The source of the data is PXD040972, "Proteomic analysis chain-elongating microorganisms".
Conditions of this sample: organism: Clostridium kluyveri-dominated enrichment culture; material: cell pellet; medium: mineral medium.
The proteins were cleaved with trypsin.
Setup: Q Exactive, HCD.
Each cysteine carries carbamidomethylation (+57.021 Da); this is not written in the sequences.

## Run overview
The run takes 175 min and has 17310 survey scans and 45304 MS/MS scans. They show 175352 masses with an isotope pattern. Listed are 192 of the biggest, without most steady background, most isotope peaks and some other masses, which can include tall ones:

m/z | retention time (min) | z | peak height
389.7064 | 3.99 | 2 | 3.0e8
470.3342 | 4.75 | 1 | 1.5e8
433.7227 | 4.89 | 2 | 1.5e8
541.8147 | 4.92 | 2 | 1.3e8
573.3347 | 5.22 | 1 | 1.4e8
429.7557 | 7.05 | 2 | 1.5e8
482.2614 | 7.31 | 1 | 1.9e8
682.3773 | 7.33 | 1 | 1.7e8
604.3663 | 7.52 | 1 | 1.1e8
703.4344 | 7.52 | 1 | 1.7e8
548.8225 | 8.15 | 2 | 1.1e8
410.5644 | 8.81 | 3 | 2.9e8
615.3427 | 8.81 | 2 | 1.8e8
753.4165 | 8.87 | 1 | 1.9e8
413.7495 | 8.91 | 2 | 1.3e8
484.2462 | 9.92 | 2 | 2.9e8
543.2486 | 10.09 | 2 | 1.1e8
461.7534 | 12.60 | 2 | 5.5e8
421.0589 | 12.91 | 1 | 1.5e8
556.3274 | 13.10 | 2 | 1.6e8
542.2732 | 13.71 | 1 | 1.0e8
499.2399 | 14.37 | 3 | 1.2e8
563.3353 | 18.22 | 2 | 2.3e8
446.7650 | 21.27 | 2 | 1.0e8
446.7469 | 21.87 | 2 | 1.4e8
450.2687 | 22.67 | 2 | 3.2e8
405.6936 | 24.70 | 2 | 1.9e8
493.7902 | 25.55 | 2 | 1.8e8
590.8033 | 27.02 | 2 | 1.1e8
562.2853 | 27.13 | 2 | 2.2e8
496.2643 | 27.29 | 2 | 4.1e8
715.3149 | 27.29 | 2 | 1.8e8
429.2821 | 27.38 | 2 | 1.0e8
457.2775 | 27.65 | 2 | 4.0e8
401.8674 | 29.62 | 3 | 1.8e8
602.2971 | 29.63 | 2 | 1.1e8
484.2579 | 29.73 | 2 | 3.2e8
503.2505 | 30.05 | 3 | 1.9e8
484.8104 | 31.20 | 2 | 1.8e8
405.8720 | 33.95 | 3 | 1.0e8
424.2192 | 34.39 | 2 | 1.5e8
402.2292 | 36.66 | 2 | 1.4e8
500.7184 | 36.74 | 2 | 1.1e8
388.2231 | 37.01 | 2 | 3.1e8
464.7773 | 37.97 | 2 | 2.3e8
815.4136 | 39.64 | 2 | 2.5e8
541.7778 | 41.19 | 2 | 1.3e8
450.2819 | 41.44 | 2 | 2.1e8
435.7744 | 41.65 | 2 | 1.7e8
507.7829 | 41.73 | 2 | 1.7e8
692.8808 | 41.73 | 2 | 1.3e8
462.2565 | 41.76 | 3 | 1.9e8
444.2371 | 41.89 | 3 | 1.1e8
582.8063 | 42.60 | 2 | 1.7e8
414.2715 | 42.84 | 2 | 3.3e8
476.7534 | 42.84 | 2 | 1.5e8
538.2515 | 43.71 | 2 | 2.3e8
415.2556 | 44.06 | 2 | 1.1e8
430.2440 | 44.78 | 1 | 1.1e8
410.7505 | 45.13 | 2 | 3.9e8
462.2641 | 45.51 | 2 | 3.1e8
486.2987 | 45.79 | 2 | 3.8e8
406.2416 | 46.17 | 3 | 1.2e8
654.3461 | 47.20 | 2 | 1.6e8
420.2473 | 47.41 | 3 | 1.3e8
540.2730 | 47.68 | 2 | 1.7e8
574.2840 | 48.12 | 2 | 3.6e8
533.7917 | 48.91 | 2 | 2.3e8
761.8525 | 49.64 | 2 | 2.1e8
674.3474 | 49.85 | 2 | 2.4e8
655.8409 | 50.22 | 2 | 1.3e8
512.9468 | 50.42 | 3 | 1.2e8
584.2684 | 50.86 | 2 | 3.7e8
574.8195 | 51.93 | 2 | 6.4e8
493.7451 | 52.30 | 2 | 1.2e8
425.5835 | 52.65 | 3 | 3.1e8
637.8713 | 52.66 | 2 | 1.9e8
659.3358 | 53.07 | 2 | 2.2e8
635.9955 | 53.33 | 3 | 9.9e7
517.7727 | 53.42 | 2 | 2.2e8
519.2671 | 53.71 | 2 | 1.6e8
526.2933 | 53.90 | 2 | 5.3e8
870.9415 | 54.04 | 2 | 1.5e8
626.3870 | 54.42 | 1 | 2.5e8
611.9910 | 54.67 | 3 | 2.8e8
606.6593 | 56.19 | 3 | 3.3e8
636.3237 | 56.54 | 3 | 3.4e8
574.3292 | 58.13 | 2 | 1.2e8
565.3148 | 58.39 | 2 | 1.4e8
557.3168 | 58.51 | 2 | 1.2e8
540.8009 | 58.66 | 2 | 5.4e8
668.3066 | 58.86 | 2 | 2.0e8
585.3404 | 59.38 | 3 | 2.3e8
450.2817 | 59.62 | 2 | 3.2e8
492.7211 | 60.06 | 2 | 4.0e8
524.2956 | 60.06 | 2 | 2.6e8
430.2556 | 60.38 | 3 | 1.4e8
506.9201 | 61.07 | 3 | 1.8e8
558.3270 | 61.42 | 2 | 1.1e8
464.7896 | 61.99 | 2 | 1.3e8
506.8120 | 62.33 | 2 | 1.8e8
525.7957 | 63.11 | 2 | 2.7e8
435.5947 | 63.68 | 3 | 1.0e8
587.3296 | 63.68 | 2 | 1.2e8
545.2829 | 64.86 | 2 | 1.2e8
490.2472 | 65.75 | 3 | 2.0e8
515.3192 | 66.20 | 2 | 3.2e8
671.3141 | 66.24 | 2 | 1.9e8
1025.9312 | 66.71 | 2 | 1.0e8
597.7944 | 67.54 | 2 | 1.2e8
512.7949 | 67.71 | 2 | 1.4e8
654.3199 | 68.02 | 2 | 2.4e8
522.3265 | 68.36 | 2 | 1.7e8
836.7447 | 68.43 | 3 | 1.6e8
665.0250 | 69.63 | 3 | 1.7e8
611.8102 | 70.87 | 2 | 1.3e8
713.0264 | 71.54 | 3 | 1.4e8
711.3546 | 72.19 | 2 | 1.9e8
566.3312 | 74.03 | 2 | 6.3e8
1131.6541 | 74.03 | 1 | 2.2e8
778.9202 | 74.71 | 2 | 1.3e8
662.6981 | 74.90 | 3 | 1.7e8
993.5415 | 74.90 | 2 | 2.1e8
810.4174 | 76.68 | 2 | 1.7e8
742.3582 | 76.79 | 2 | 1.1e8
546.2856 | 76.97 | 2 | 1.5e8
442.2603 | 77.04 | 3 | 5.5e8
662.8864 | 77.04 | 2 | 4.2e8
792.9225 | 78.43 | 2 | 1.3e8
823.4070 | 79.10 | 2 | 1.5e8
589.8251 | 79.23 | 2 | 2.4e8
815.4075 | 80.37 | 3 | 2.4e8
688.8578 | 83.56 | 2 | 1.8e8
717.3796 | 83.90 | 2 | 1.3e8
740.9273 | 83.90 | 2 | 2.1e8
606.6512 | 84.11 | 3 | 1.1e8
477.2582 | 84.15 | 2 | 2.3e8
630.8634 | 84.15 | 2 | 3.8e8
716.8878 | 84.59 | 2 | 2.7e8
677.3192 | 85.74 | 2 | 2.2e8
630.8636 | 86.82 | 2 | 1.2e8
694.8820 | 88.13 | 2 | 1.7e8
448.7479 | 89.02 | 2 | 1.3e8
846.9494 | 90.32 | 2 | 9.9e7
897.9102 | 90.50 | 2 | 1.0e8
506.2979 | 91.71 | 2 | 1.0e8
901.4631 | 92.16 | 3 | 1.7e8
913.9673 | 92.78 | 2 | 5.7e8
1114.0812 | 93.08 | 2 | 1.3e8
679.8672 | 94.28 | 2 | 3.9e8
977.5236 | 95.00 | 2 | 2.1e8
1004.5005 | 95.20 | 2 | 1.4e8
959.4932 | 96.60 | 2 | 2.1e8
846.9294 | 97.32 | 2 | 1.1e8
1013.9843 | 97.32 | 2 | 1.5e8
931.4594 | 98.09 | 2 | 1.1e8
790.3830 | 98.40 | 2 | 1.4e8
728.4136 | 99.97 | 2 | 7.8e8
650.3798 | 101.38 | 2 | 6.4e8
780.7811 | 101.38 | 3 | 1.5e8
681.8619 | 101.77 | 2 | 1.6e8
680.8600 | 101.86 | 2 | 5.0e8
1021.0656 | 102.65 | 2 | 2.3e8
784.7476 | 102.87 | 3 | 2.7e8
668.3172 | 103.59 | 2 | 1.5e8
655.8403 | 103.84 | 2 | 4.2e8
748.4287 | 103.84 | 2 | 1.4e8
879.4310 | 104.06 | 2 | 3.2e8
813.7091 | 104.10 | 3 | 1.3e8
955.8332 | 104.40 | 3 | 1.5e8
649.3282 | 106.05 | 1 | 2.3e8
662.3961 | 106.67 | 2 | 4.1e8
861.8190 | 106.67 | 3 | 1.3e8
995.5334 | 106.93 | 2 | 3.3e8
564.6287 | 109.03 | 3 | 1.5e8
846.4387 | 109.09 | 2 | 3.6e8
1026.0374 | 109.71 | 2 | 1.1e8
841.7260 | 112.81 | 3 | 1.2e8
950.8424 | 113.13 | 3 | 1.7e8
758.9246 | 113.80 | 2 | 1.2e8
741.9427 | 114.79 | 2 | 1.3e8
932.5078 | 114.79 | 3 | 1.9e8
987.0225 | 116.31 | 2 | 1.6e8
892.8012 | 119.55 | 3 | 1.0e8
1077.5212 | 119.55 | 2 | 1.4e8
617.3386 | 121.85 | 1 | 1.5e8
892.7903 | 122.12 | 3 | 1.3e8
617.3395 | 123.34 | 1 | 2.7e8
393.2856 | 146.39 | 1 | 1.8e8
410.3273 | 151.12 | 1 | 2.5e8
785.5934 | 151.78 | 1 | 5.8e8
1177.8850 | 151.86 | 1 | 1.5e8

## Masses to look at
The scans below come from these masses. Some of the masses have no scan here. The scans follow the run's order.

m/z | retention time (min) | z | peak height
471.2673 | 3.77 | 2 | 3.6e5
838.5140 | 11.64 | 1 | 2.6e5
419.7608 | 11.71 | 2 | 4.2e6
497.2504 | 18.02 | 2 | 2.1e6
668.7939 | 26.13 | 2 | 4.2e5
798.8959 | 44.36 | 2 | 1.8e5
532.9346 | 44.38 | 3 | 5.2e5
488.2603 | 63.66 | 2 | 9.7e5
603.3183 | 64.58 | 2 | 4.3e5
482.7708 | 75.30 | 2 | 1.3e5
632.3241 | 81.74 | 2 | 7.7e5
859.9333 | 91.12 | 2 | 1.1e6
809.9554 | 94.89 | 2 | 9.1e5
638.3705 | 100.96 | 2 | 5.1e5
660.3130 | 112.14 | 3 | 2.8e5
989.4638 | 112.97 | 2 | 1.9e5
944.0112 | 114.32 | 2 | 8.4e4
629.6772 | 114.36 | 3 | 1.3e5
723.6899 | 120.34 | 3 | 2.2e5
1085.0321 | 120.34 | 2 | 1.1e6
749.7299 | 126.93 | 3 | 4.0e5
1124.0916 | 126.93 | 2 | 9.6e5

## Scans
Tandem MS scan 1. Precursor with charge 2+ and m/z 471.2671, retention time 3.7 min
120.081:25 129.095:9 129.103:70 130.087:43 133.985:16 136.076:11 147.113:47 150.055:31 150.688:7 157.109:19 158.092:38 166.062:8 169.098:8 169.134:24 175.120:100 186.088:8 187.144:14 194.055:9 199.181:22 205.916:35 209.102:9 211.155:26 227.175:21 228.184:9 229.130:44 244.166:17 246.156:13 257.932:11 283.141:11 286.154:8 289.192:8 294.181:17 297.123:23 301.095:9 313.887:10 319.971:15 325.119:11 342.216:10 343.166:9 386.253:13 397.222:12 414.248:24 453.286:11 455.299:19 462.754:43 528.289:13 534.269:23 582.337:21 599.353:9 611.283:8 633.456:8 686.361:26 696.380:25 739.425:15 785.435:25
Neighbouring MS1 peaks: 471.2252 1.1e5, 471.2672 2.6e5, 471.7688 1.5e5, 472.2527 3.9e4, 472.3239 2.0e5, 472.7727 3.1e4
What each peak is:
- 175.120: y1
- 246.156: y2
- 528.289: y5
- 686.361: y7
- 785.435: y8
- 414.248: b4
- 582.337: b6
- 696.380: b7
- 157.109: y1-H2O
- 158.092: y1-NH3
- 229.130: y2-NH3
- 397.222: b4-NH3
- 228.184: a2
- 386.253: a4
- 462.754: parent-NH3(2+)
- 283.141: internal PAN
Candidate peptides:
  RVSAPANAR | 0.99

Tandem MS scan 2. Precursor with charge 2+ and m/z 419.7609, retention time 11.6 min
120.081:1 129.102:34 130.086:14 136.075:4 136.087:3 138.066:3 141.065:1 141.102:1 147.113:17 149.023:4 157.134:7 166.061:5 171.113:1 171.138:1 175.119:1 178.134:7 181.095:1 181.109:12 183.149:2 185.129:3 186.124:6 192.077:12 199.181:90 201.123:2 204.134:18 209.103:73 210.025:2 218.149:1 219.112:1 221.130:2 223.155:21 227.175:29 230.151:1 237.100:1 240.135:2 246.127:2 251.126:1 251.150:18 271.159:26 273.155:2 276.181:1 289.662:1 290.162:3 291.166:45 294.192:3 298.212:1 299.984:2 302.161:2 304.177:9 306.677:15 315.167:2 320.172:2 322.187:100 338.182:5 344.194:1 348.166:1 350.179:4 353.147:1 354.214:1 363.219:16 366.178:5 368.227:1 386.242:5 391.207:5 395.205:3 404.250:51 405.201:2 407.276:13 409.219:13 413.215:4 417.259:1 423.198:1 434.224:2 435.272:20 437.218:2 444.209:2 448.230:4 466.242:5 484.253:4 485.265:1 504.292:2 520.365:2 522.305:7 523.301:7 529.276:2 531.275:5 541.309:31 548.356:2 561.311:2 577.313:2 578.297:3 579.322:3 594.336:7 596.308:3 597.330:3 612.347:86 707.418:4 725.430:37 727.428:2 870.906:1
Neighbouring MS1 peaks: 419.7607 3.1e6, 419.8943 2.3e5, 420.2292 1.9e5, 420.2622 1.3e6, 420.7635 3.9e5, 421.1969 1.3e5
What each peak is:
- 147.113: y1
- 204.134: y2
- 291.166: y3
- 404.250: y4
- 541.309: y5
- 271.159: y5(2+)
- 612.347: y6
- 306.677: y6(2+)
- 725.430: y7
- 363.219: y7(2+)
- 227.175: b2
- 298.212: b3
- 435.272: b4
- 548.356: b5
- 129.102: y1-H2O
- 130.086: y1-NH3
- 186.124: y2-H2O
- 273.155: y3-H2O
- 386.242: y4-H2O
- 523.301: y5-H2O
- 594.336: y6-H2O
- 707.418: y7-H2O
- 354.214: y7-H2O(2+)
- 417.259: b4-H2O
- 199.181: a2
- 407.276: a4
- 157.134: internal LA-CO
- 181.109: internal AH-CO
- 185.129: internal LA
- 201.123: internal IS
- 209.103: internal AH
- 223.155: internal HI-CO
- 251.150: internal HI
- 320.172: internal HIS-H2O
- 322.187: internal LAH
- 338.182: internal HIS
- 395.205: internal HISG
- 409.219: internal AHIS
Candidate peptides:
  ILAHISGK | 0.99

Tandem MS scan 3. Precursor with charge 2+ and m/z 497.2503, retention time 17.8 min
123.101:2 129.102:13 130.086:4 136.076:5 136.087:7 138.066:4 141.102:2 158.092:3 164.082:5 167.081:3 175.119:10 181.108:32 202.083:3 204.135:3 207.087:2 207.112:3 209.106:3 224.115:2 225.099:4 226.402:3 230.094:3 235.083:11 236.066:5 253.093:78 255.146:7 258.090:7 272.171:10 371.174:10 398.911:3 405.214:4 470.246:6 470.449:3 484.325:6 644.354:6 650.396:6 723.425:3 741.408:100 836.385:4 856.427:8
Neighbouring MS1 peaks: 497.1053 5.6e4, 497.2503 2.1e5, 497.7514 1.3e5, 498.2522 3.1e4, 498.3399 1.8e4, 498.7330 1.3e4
What each peak is:
- 175.119: y1
- 272.171: y2
- 484.325: y4
- 644.354: y5
- 741.408: y6
- 856.427: y7
- 253.093: b2
- 158.092: y1-NH3
- 255.146: y2-NH3
- 235.083: b2-H2O
- 225.099: a2
- 230.094: internal PC-CO
- 258.090: internal PC
- 371.174: internal PCI
- 470.246: internal PCIV
Candidate peptides:
  HDPCIVPR | 0.99

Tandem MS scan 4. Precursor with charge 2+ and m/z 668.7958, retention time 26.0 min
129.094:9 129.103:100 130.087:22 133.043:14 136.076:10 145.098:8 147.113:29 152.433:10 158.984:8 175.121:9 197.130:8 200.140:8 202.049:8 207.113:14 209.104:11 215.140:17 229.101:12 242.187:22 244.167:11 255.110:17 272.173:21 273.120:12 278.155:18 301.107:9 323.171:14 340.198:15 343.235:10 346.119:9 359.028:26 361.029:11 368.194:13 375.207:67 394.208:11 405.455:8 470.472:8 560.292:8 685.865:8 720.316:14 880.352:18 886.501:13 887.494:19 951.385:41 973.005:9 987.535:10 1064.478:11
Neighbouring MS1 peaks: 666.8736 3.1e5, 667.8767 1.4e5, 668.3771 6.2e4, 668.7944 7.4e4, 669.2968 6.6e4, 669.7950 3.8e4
What each peak is:
- 147.113: y1
- 278.155: y2
- 375.207: y3
- 560.292: y5
- 720.316: y6
- 880.352: y7
- 951.385: y8
- 1064.478: y9
- 273.120: b4
- 129.103: y1-H2O
- 130.087: y1-NH3
- 255.110: b4-H2O
- 368.194: b5-H2O
- 346.119: internal CGQ
- 133.043: immonium C(cam)
Candidate peptides:
  GGGTLACCGQPMK | 0.99

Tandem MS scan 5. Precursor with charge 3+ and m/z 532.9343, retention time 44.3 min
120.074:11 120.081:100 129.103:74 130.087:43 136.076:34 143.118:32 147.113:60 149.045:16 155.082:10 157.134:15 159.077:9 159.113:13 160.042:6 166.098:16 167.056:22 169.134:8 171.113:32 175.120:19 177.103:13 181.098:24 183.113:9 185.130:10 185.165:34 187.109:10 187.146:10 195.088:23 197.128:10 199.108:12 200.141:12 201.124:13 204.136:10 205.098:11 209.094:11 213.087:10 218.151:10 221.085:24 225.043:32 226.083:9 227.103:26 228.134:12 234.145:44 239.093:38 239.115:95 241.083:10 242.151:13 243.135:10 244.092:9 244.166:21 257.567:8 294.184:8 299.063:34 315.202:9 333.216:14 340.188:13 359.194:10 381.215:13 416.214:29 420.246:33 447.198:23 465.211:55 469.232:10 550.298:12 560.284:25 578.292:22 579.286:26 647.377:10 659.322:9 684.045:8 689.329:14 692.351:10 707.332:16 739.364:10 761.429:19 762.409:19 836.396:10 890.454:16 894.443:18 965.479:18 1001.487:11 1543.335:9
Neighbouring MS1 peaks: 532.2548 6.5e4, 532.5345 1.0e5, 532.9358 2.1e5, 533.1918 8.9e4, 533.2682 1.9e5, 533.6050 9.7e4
What each peak is:
- 147.113: y1
- 234.145: y2
- 333.216: y3
- 420.246: y4
- 647.377: y6
- 761.429: y7
- 381.215: y7(2+)
- 890.454: y8
- 239.115: b2
- 465.211: b4
- 578.292: b5
- 707.332: b6
- 129.103: y1-H2O
- 130.087: y1-NH3
- 315.202: y3-H2O
- 1001.487: y9-H2O
- 447.198: b4-H2O
- 560.284: b5-H2O
- 689.329: b6-H2O
- 550.298: a5
- 340.188: internal PEI
- 469.232: internal PEIE
Candidate peptides:
  HTPEIEENLNSVSK | 0.99

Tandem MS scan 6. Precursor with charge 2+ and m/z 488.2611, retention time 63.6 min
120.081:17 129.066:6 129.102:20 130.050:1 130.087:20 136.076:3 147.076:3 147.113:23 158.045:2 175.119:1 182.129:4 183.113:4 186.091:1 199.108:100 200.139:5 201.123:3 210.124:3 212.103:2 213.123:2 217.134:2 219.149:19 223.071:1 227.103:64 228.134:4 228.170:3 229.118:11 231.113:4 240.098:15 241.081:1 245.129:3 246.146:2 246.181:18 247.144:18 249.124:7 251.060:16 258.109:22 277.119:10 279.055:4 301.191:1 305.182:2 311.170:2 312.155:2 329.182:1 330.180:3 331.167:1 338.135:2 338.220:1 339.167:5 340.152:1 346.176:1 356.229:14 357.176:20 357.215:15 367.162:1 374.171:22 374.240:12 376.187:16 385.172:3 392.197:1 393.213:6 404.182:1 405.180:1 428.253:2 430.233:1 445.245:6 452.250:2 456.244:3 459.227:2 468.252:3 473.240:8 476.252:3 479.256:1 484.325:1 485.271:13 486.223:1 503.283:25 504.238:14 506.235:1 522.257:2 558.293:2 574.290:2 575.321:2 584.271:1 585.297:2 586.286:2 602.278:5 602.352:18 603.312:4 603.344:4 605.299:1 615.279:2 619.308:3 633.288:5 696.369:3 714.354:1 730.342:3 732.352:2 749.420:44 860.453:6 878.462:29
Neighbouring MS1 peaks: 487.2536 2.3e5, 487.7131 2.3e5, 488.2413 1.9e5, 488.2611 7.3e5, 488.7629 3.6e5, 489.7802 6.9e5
What each peak is:
- 147.113: y1
- 246.181: y2
- 374.240: y3
- 503.283: y4
- 602.352: y5
- 749.420: y6
- 878.462: y7
- 227.103: b2
- 374.171: b3
- 473.240: b4
- 602.278: b5
- 730.342: b6
- 129.102: y1-H2O
- 130.087: y1-NH3
- 228.170: y2-H2O
- 356.229: y3-H2O
- 357.215: y3-NH3
- 485.271: y4-H2O
- 860.453: y7-H2O
- 584.271: b5-H2O
- 199.108: a2
- 346.176: a3
- 445.245: a4
- 574.290: a5
- 479.256: parent-H2O(2+)
- 200.139: internal QV-CO
- 201.123: internal VE-CO
- 219.149: internal FV-CO
- 228.134: internal QV
- 229.118: internal VE
- 240.098: internal EQ-H2O
- 247.144: internal FV
- 249.124: internal EF-CO
- 258.109: internal EQ
- 277.119: internal EF
- 339.167: internal VEQ-H2O
- 357.176: internal VEQ
- 376.187: internal EFV
- 456.244: internal VEQV
- 120.081: immonium F
Candidate peptides:
  PEFVEQVK | 0.99

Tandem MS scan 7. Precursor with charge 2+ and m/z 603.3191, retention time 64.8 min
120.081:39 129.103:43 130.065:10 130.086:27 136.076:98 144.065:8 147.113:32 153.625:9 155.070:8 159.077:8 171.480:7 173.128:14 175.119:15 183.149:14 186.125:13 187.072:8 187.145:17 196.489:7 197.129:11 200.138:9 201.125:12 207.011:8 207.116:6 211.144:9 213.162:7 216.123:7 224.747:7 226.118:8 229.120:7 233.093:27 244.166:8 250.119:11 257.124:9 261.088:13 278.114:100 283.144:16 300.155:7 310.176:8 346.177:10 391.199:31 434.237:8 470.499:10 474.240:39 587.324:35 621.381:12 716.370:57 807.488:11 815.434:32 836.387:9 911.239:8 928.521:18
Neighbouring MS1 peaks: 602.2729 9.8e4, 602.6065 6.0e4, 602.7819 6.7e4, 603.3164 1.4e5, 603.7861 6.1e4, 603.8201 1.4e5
What each peak is:
- 175.119: y1
- 474.240: y5
- 587.324: y6
- 716.370: y7
- 815.434: y8
- 928.521: y9
- 278.114: b2
- 391.199: b3
- 261.088: b2-NH3
- 250.119: a2
- 201.125: internal VE-CO
- 213.162: internal LV
- 229.120: internal VE
- 300.155: internal ELG
- 136.076: immonium Y
Candidate peptides:
  YNLVELGGANR | 0.99

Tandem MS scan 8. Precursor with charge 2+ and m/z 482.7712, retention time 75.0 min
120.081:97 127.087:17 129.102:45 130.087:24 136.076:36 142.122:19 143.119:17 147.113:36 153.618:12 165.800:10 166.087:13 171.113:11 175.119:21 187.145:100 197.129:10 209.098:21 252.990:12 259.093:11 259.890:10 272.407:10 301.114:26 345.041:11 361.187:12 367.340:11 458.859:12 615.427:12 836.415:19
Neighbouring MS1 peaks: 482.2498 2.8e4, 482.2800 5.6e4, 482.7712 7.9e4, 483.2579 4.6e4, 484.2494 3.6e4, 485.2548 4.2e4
What each peak is: no ion series assigned
Candidate peptides: none found

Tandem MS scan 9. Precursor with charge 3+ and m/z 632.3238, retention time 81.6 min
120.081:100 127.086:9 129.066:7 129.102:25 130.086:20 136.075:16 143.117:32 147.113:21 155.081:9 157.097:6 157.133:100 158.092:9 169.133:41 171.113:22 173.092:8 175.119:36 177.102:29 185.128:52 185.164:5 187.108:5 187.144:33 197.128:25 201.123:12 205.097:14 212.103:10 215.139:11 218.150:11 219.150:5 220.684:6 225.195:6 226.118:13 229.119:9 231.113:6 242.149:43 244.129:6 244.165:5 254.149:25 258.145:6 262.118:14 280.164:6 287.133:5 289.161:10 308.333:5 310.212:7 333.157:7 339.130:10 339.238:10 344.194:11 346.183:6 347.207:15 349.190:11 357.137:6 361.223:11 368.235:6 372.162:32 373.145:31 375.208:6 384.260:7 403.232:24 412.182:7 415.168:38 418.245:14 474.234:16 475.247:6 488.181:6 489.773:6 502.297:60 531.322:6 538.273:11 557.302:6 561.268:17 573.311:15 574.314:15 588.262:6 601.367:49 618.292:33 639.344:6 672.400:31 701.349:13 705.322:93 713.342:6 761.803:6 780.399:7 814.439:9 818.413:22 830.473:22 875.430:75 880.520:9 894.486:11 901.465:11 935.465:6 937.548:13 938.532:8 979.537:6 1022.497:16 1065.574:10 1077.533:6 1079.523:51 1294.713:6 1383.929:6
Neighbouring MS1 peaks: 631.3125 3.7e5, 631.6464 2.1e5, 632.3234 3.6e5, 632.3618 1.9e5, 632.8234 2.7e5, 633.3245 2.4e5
What each peak is: no ion series assigned
Candidate peptides: not identified

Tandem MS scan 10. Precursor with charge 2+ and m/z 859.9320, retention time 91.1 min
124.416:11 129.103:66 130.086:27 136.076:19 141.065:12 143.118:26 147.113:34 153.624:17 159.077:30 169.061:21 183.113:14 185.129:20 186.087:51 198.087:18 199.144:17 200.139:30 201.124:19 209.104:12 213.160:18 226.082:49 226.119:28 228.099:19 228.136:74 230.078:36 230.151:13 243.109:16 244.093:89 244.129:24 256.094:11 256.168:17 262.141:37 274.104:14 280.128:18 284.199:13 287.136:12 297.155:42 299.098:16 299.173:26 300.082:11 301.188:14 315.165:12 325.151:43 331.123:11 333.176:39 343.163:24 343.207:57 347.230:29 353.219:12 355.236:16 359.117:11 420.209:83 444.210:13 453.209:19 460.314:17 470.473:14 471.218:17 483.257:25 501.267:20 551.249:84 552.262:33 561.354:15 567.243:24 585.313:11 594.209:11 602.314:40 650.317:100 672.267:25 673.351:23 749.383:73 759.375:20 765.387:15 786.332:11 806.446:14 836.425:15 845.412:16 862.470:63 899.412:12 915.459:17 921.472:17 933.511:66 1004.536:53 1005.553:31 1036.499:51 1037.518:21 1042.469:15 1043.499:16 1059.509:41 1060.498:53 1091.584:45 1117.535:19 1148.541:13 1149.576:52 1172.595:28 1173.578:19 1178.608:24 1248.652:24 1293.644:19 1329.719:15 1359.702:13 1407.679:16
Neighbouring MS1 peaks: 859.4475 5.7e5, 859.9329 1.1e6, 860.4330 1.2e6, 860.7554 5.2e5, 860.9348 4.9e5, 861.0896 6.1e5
What each peak is:
- 147.113: y1
- 347.230: y3
- 460.314: y4
- 806.446: y7
- 921.472: y8
- 1036.499: y9
- 1149.576: y10
- 1248.652: y11
- 244.093: b2
- 343.163: b3
- 471.218: b4
- 129.103: y1-H2O
- 130.086: y1-NH3
- 226.082: b2-H2O
- 325.151: b3-H2O
- 453.209: b4-H2O
- 315.165: a3
Candidate peptides:
  ENVQVIDDNMTLLSK | 0.99

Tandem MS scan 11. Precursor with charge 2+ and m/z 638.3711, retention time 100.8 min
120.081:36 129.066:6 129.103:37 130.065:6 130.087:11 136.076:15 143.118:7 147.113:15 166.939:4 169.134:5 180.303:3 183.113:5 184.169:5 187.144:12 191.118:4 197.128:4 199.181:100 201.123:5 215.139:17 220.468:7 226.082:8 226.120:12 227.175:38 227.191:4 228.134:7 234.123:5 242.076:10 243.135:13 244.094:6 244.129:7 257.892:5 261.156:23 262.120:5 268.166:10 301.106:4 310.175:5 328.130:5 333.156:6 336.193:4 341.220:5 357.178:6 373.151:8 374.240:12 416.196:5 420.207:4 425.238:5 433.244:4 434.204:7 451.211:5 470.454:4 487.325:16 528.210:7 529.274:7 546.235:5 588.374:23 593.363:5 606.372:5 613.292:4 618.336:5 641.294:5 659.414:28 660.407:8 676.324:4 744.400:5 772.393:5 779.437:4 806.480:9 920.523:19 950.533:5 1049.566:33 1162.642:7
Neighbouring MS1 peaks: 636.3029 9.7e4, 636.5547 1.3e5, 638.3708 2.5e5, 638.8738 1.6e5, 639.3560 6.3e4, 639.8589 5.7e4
What each peak is:
- 147.113: y1
- 261.156: y2
- 374.240: y3
- 487.325: y4
- 588.374: y5
- 659.414: y6
- 806.480: y7
- 920.523: y8
- 1049.566: y9
- 1162.642: y10
- 227.175: b2
- 129.103: y1-H2O
- 130.087: y1-NH3
- 244.129: y2-NH3
- 772.393: b7-NH3
- 199.181: a2
- 187.144: internal TL-CO
- 197.128: internal TL-H2O
- 215.139: internal TL
- 226.082: internal EN-H2O
- 228.134: internal LN
- 234.123: internal NF-CO
- 243.135: internal LE
- 244.094: internal EN
- 262.120: internal NF
- 333.156: internal NFA
- 341.220: internal LLN
- 357.178: internal LEN
- 433.244: internal FATL
- 434.204: internal NFAT
- 120.081: immonium F
Candidate peptides:
  ILENFATLLNK | 0.99

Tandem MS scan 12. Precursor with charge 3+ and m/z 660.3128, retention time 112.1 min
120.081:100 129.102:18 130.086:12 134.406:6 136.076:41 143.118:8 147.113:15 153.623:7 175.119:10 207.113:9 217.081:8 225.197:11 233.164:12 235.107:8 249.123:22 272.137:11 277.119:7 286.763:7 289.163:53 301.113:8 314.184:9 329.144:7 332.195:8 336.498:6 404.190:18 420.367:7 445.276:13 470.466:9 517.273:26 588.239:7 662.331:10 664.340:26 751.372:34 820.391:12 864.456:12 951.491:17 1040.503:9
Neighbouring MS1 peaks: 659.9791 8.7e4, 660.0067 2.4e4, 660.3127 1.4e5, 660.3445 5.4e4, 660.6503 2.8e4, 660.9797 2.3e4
What each peak is:
- 175.119: y1
- 289.163: y2
- 404.190: y3
- 517.273: y4
- 664.340: y5
- 751.372: y6
- 864.456: y7
- 951.491: y8
- 277.119: b2
- 272.137: y2-NH3
- 588.239: b5-NH3
- 249.123: a2
- 207.113: internal FS-CO
- 235.107: internal FS
- 329.144: internal VDN
- 120.081: immonium F
Candidate peptides:
  EFVDNSSTFSLSFLDNR picked at isotope +1 | 0.98

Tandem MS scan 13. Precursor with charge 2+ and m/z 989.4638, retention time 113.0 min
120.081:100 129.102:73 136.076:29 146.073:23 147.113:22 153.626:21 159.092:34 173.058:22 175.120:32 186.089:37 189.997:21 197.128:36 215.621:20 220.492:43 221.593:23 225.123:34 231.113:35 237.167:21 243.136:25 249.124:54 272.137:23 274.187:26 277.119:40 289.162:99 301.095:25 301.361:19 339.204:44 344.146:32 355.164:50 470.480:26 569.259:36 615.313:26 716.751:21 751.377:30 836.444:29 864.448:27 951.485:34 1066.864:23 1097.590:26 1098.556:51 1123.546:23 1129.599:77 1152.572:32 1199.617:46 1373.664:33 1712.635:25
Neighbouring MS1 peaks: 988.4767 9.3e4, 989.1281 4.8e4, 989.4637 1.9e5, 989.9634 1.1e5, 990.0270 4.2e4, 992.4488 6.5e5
What each peak is:
- 175.120: y1
- 289.162: y2
- 751.377: y6
- 864.448: y7
- 951.485: y8
- 1098.556: y9
- 1199.617: y10
- 1373.664: y12
- 277.119: b2
- 272.137: y2-NH3
- 249.124: a2
- 120.081: immonium F
Candidate peptides:
  EFVDNSSTFSLSFLDNR | 0.99

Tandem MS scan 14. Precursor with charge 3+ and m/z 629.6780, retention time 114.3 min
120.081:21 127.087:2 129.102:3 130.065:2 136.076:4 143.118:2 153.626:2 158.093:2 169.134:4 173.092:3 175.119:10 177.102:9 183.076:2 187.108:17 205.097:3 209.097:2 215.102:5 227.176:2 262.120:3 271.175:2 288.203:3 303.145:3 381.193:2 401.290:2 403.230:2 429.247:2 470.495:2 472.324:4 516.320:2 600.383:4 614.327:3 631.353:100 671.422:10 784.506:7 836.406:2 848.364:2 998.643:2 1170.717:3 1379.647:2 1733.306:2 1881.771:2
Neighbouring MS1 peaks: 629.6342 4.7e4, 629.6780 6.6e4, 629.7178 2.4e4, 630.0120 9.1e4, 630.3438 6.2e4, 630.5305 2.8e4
What each peak is:
- 175.119: y1
- 288.203: y2
- 401.290: y3
- 472.324: y4
- 600.383: y5
- 671.422: y6
- 784.506: y7
- 998.643: y9
- 1170.717: y11
- 215.102: b2
- 158.093: y1-NH3
- 271.175: y2-NH3
- 187.108: a2
Candidate peptides:
  DVAGDGTTTATLLAQAIIR | 0.99

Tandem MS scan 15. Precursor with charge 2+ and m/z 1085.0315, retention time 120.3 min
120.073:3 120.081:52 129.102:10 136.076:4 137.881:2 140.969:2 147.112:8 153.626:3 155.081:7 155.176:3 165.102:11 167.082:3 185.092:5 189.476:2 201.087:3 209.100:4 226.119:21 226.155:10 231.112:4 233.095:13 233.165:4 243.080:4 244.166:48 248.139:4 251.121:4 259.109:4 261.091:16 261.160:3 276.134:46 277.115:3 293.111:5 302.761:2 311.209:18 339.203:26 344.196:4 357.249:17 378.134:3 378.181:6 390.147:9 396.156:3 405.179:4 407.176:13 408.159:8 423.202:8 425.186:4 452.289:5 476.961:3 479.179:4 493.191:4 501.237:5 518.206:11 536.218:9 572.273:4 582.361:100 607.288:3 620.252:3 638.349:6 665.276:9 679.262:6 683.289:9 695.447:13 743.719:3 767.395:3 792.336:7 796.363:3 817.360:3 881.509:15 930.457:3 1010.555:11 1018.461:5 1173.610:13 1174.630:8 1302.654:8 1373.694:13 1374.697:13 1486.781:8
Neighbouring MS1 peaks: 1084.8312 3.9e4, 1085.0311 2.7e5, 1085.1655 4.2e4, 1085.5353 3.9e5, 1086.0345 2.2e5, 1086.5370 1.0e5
What each peak is:
- 147.112: y1
- 244.166: y2
- 357.249: y3
- 582.361: y6
- 695.447: y7
- 881.509: y9
- 1010.555: y10
- 1173.610: y11
- 1302.654: y12
- 1373.694: y13
- 1486.781: y14
- 261.091: b2
- 408.159: b3
- 536.218: b4
- 683.289: b5
- 796.363: b6
- 129.102: y1-H2O
- 226.155: y2-H2O
- 243.080: b2-H2O
- 390.147: b3-H2O
- 518.206: b4-H2O
- 665.276: b5-H2O
- 233.095: a2
- 155.081: internal PG
- 201.087: internal AE
- 226.119: internal PGA
- 233.165: internal FI-CO
- 248.139: internal FQ-CO
- 261.160: internal FI
- 276.134: internal FQ
- 293.111: internal EY
- 339.203: internal IPGA
- 407.176: internal MFQ
- 423.202: internal FQF
- 479.179: internal EYEG
- 493.191: internal AEYE
- 120.081: immonium F
- 136.076: immonium Y
- 1374.697: y13 M+1
Candidate peptides:
  EMFQFIAEYEGEIPGALPK | 0.99

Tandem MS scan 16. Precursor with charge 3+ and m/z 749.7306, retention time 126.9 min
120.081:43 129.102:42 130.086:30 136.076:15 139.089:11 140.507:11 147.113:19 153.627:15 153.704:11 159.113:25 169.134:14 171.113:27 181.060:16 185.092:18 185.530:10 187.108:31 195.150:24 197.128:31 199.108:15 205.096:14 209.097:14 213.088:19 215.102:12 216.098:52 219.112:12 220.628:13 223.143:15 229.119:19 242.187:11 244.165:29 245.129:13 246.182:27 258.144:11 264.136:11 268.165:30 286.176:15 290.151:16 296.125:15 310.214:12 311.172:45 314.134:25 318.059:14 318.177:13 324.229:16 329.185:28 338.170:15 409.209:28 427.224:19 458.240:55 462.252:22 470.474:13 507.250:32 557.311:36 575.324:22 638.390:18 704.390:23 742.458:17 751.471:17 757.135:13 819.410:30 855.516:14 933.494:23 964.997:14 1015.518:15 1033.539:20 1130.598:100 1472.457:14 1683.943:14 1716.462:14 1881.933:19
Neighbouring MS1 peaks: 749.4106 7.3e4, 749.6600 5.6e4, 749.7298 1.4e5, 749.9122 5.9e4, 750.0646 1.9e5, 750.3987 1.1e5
What each peak is:
- 147.113: y1
- 246.182: y2
- 462.252: y4
- 704.390: y6
- 819.410: y7
- 1033.539: y9
- 1130.598: y10
- 187.108: b2
- 286.176: b3
- 575.324: b6
- 129.102: y1-H2O
- 130.086: y1-NH3
- 458.240: y8-NH3(2+)
- 1015.518: y9-H2O
- 268.165: b3-H2O
- 557.311: b6-H2O
- 159.113: a2
- 258.144: internal SVA
- 290.151: internal AAF
- 296.125: internal DPT-H2O
- 311.172: internal SQL-H2O
- 314.134: internal DPT
- 329.185: internal SQL
- 120.081: immonium F
Candidate peptides:
  VSVAAFVSQLDPTLDELTDVK | 0.99

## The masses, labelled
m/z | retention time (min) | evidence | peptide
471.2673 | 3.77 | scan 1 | RVSAPANAR
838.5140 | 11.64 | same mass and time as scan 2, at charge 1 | ILAHISGK
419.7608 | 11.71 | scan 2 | ILAHISGK
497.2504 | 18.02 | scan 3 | HDPCIVPR
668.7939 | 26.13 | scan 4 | GGGTLACCGQPMK
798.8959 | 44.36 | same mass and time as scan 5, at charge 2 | HTPEIEENLNSVSK
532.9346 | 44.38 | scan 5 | HTPEIEENLNSVSK
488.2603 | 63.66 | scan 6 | PEFVEQVK
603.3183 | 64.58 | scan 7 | YNLVELGGANR
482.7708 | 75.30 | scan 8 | unassigned
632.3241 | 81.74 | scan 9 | unassigned
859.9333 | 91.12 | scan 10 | ENVQVIDDNMTLLSK
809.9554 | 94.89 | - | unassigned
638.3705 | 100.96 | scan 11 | ILENFATLLNK
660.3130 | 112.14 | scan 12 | EFVDNSSTFSLSFLDNR picked at isotope +1
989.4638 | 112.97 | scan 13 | EFVDNSSTFSLSFLDNR
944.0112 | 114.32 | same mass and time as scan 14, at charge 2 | DVAGDGTTTATLLAQAIIR
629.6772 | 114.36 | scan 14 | DVAGDGTTTATLLAQAIIR
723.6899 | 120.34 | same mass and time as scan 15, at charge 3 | EMFQFIAEYEGEIPGALPK
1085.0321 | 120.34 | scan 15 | EMFQFIAEYEGEIPGALPK
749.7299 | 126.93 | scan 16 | VSVAAFVSQLDPTLDELTDVK
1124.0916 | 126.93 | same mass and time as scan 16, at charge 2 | VSVAAFVSQLDPTLDELTDVK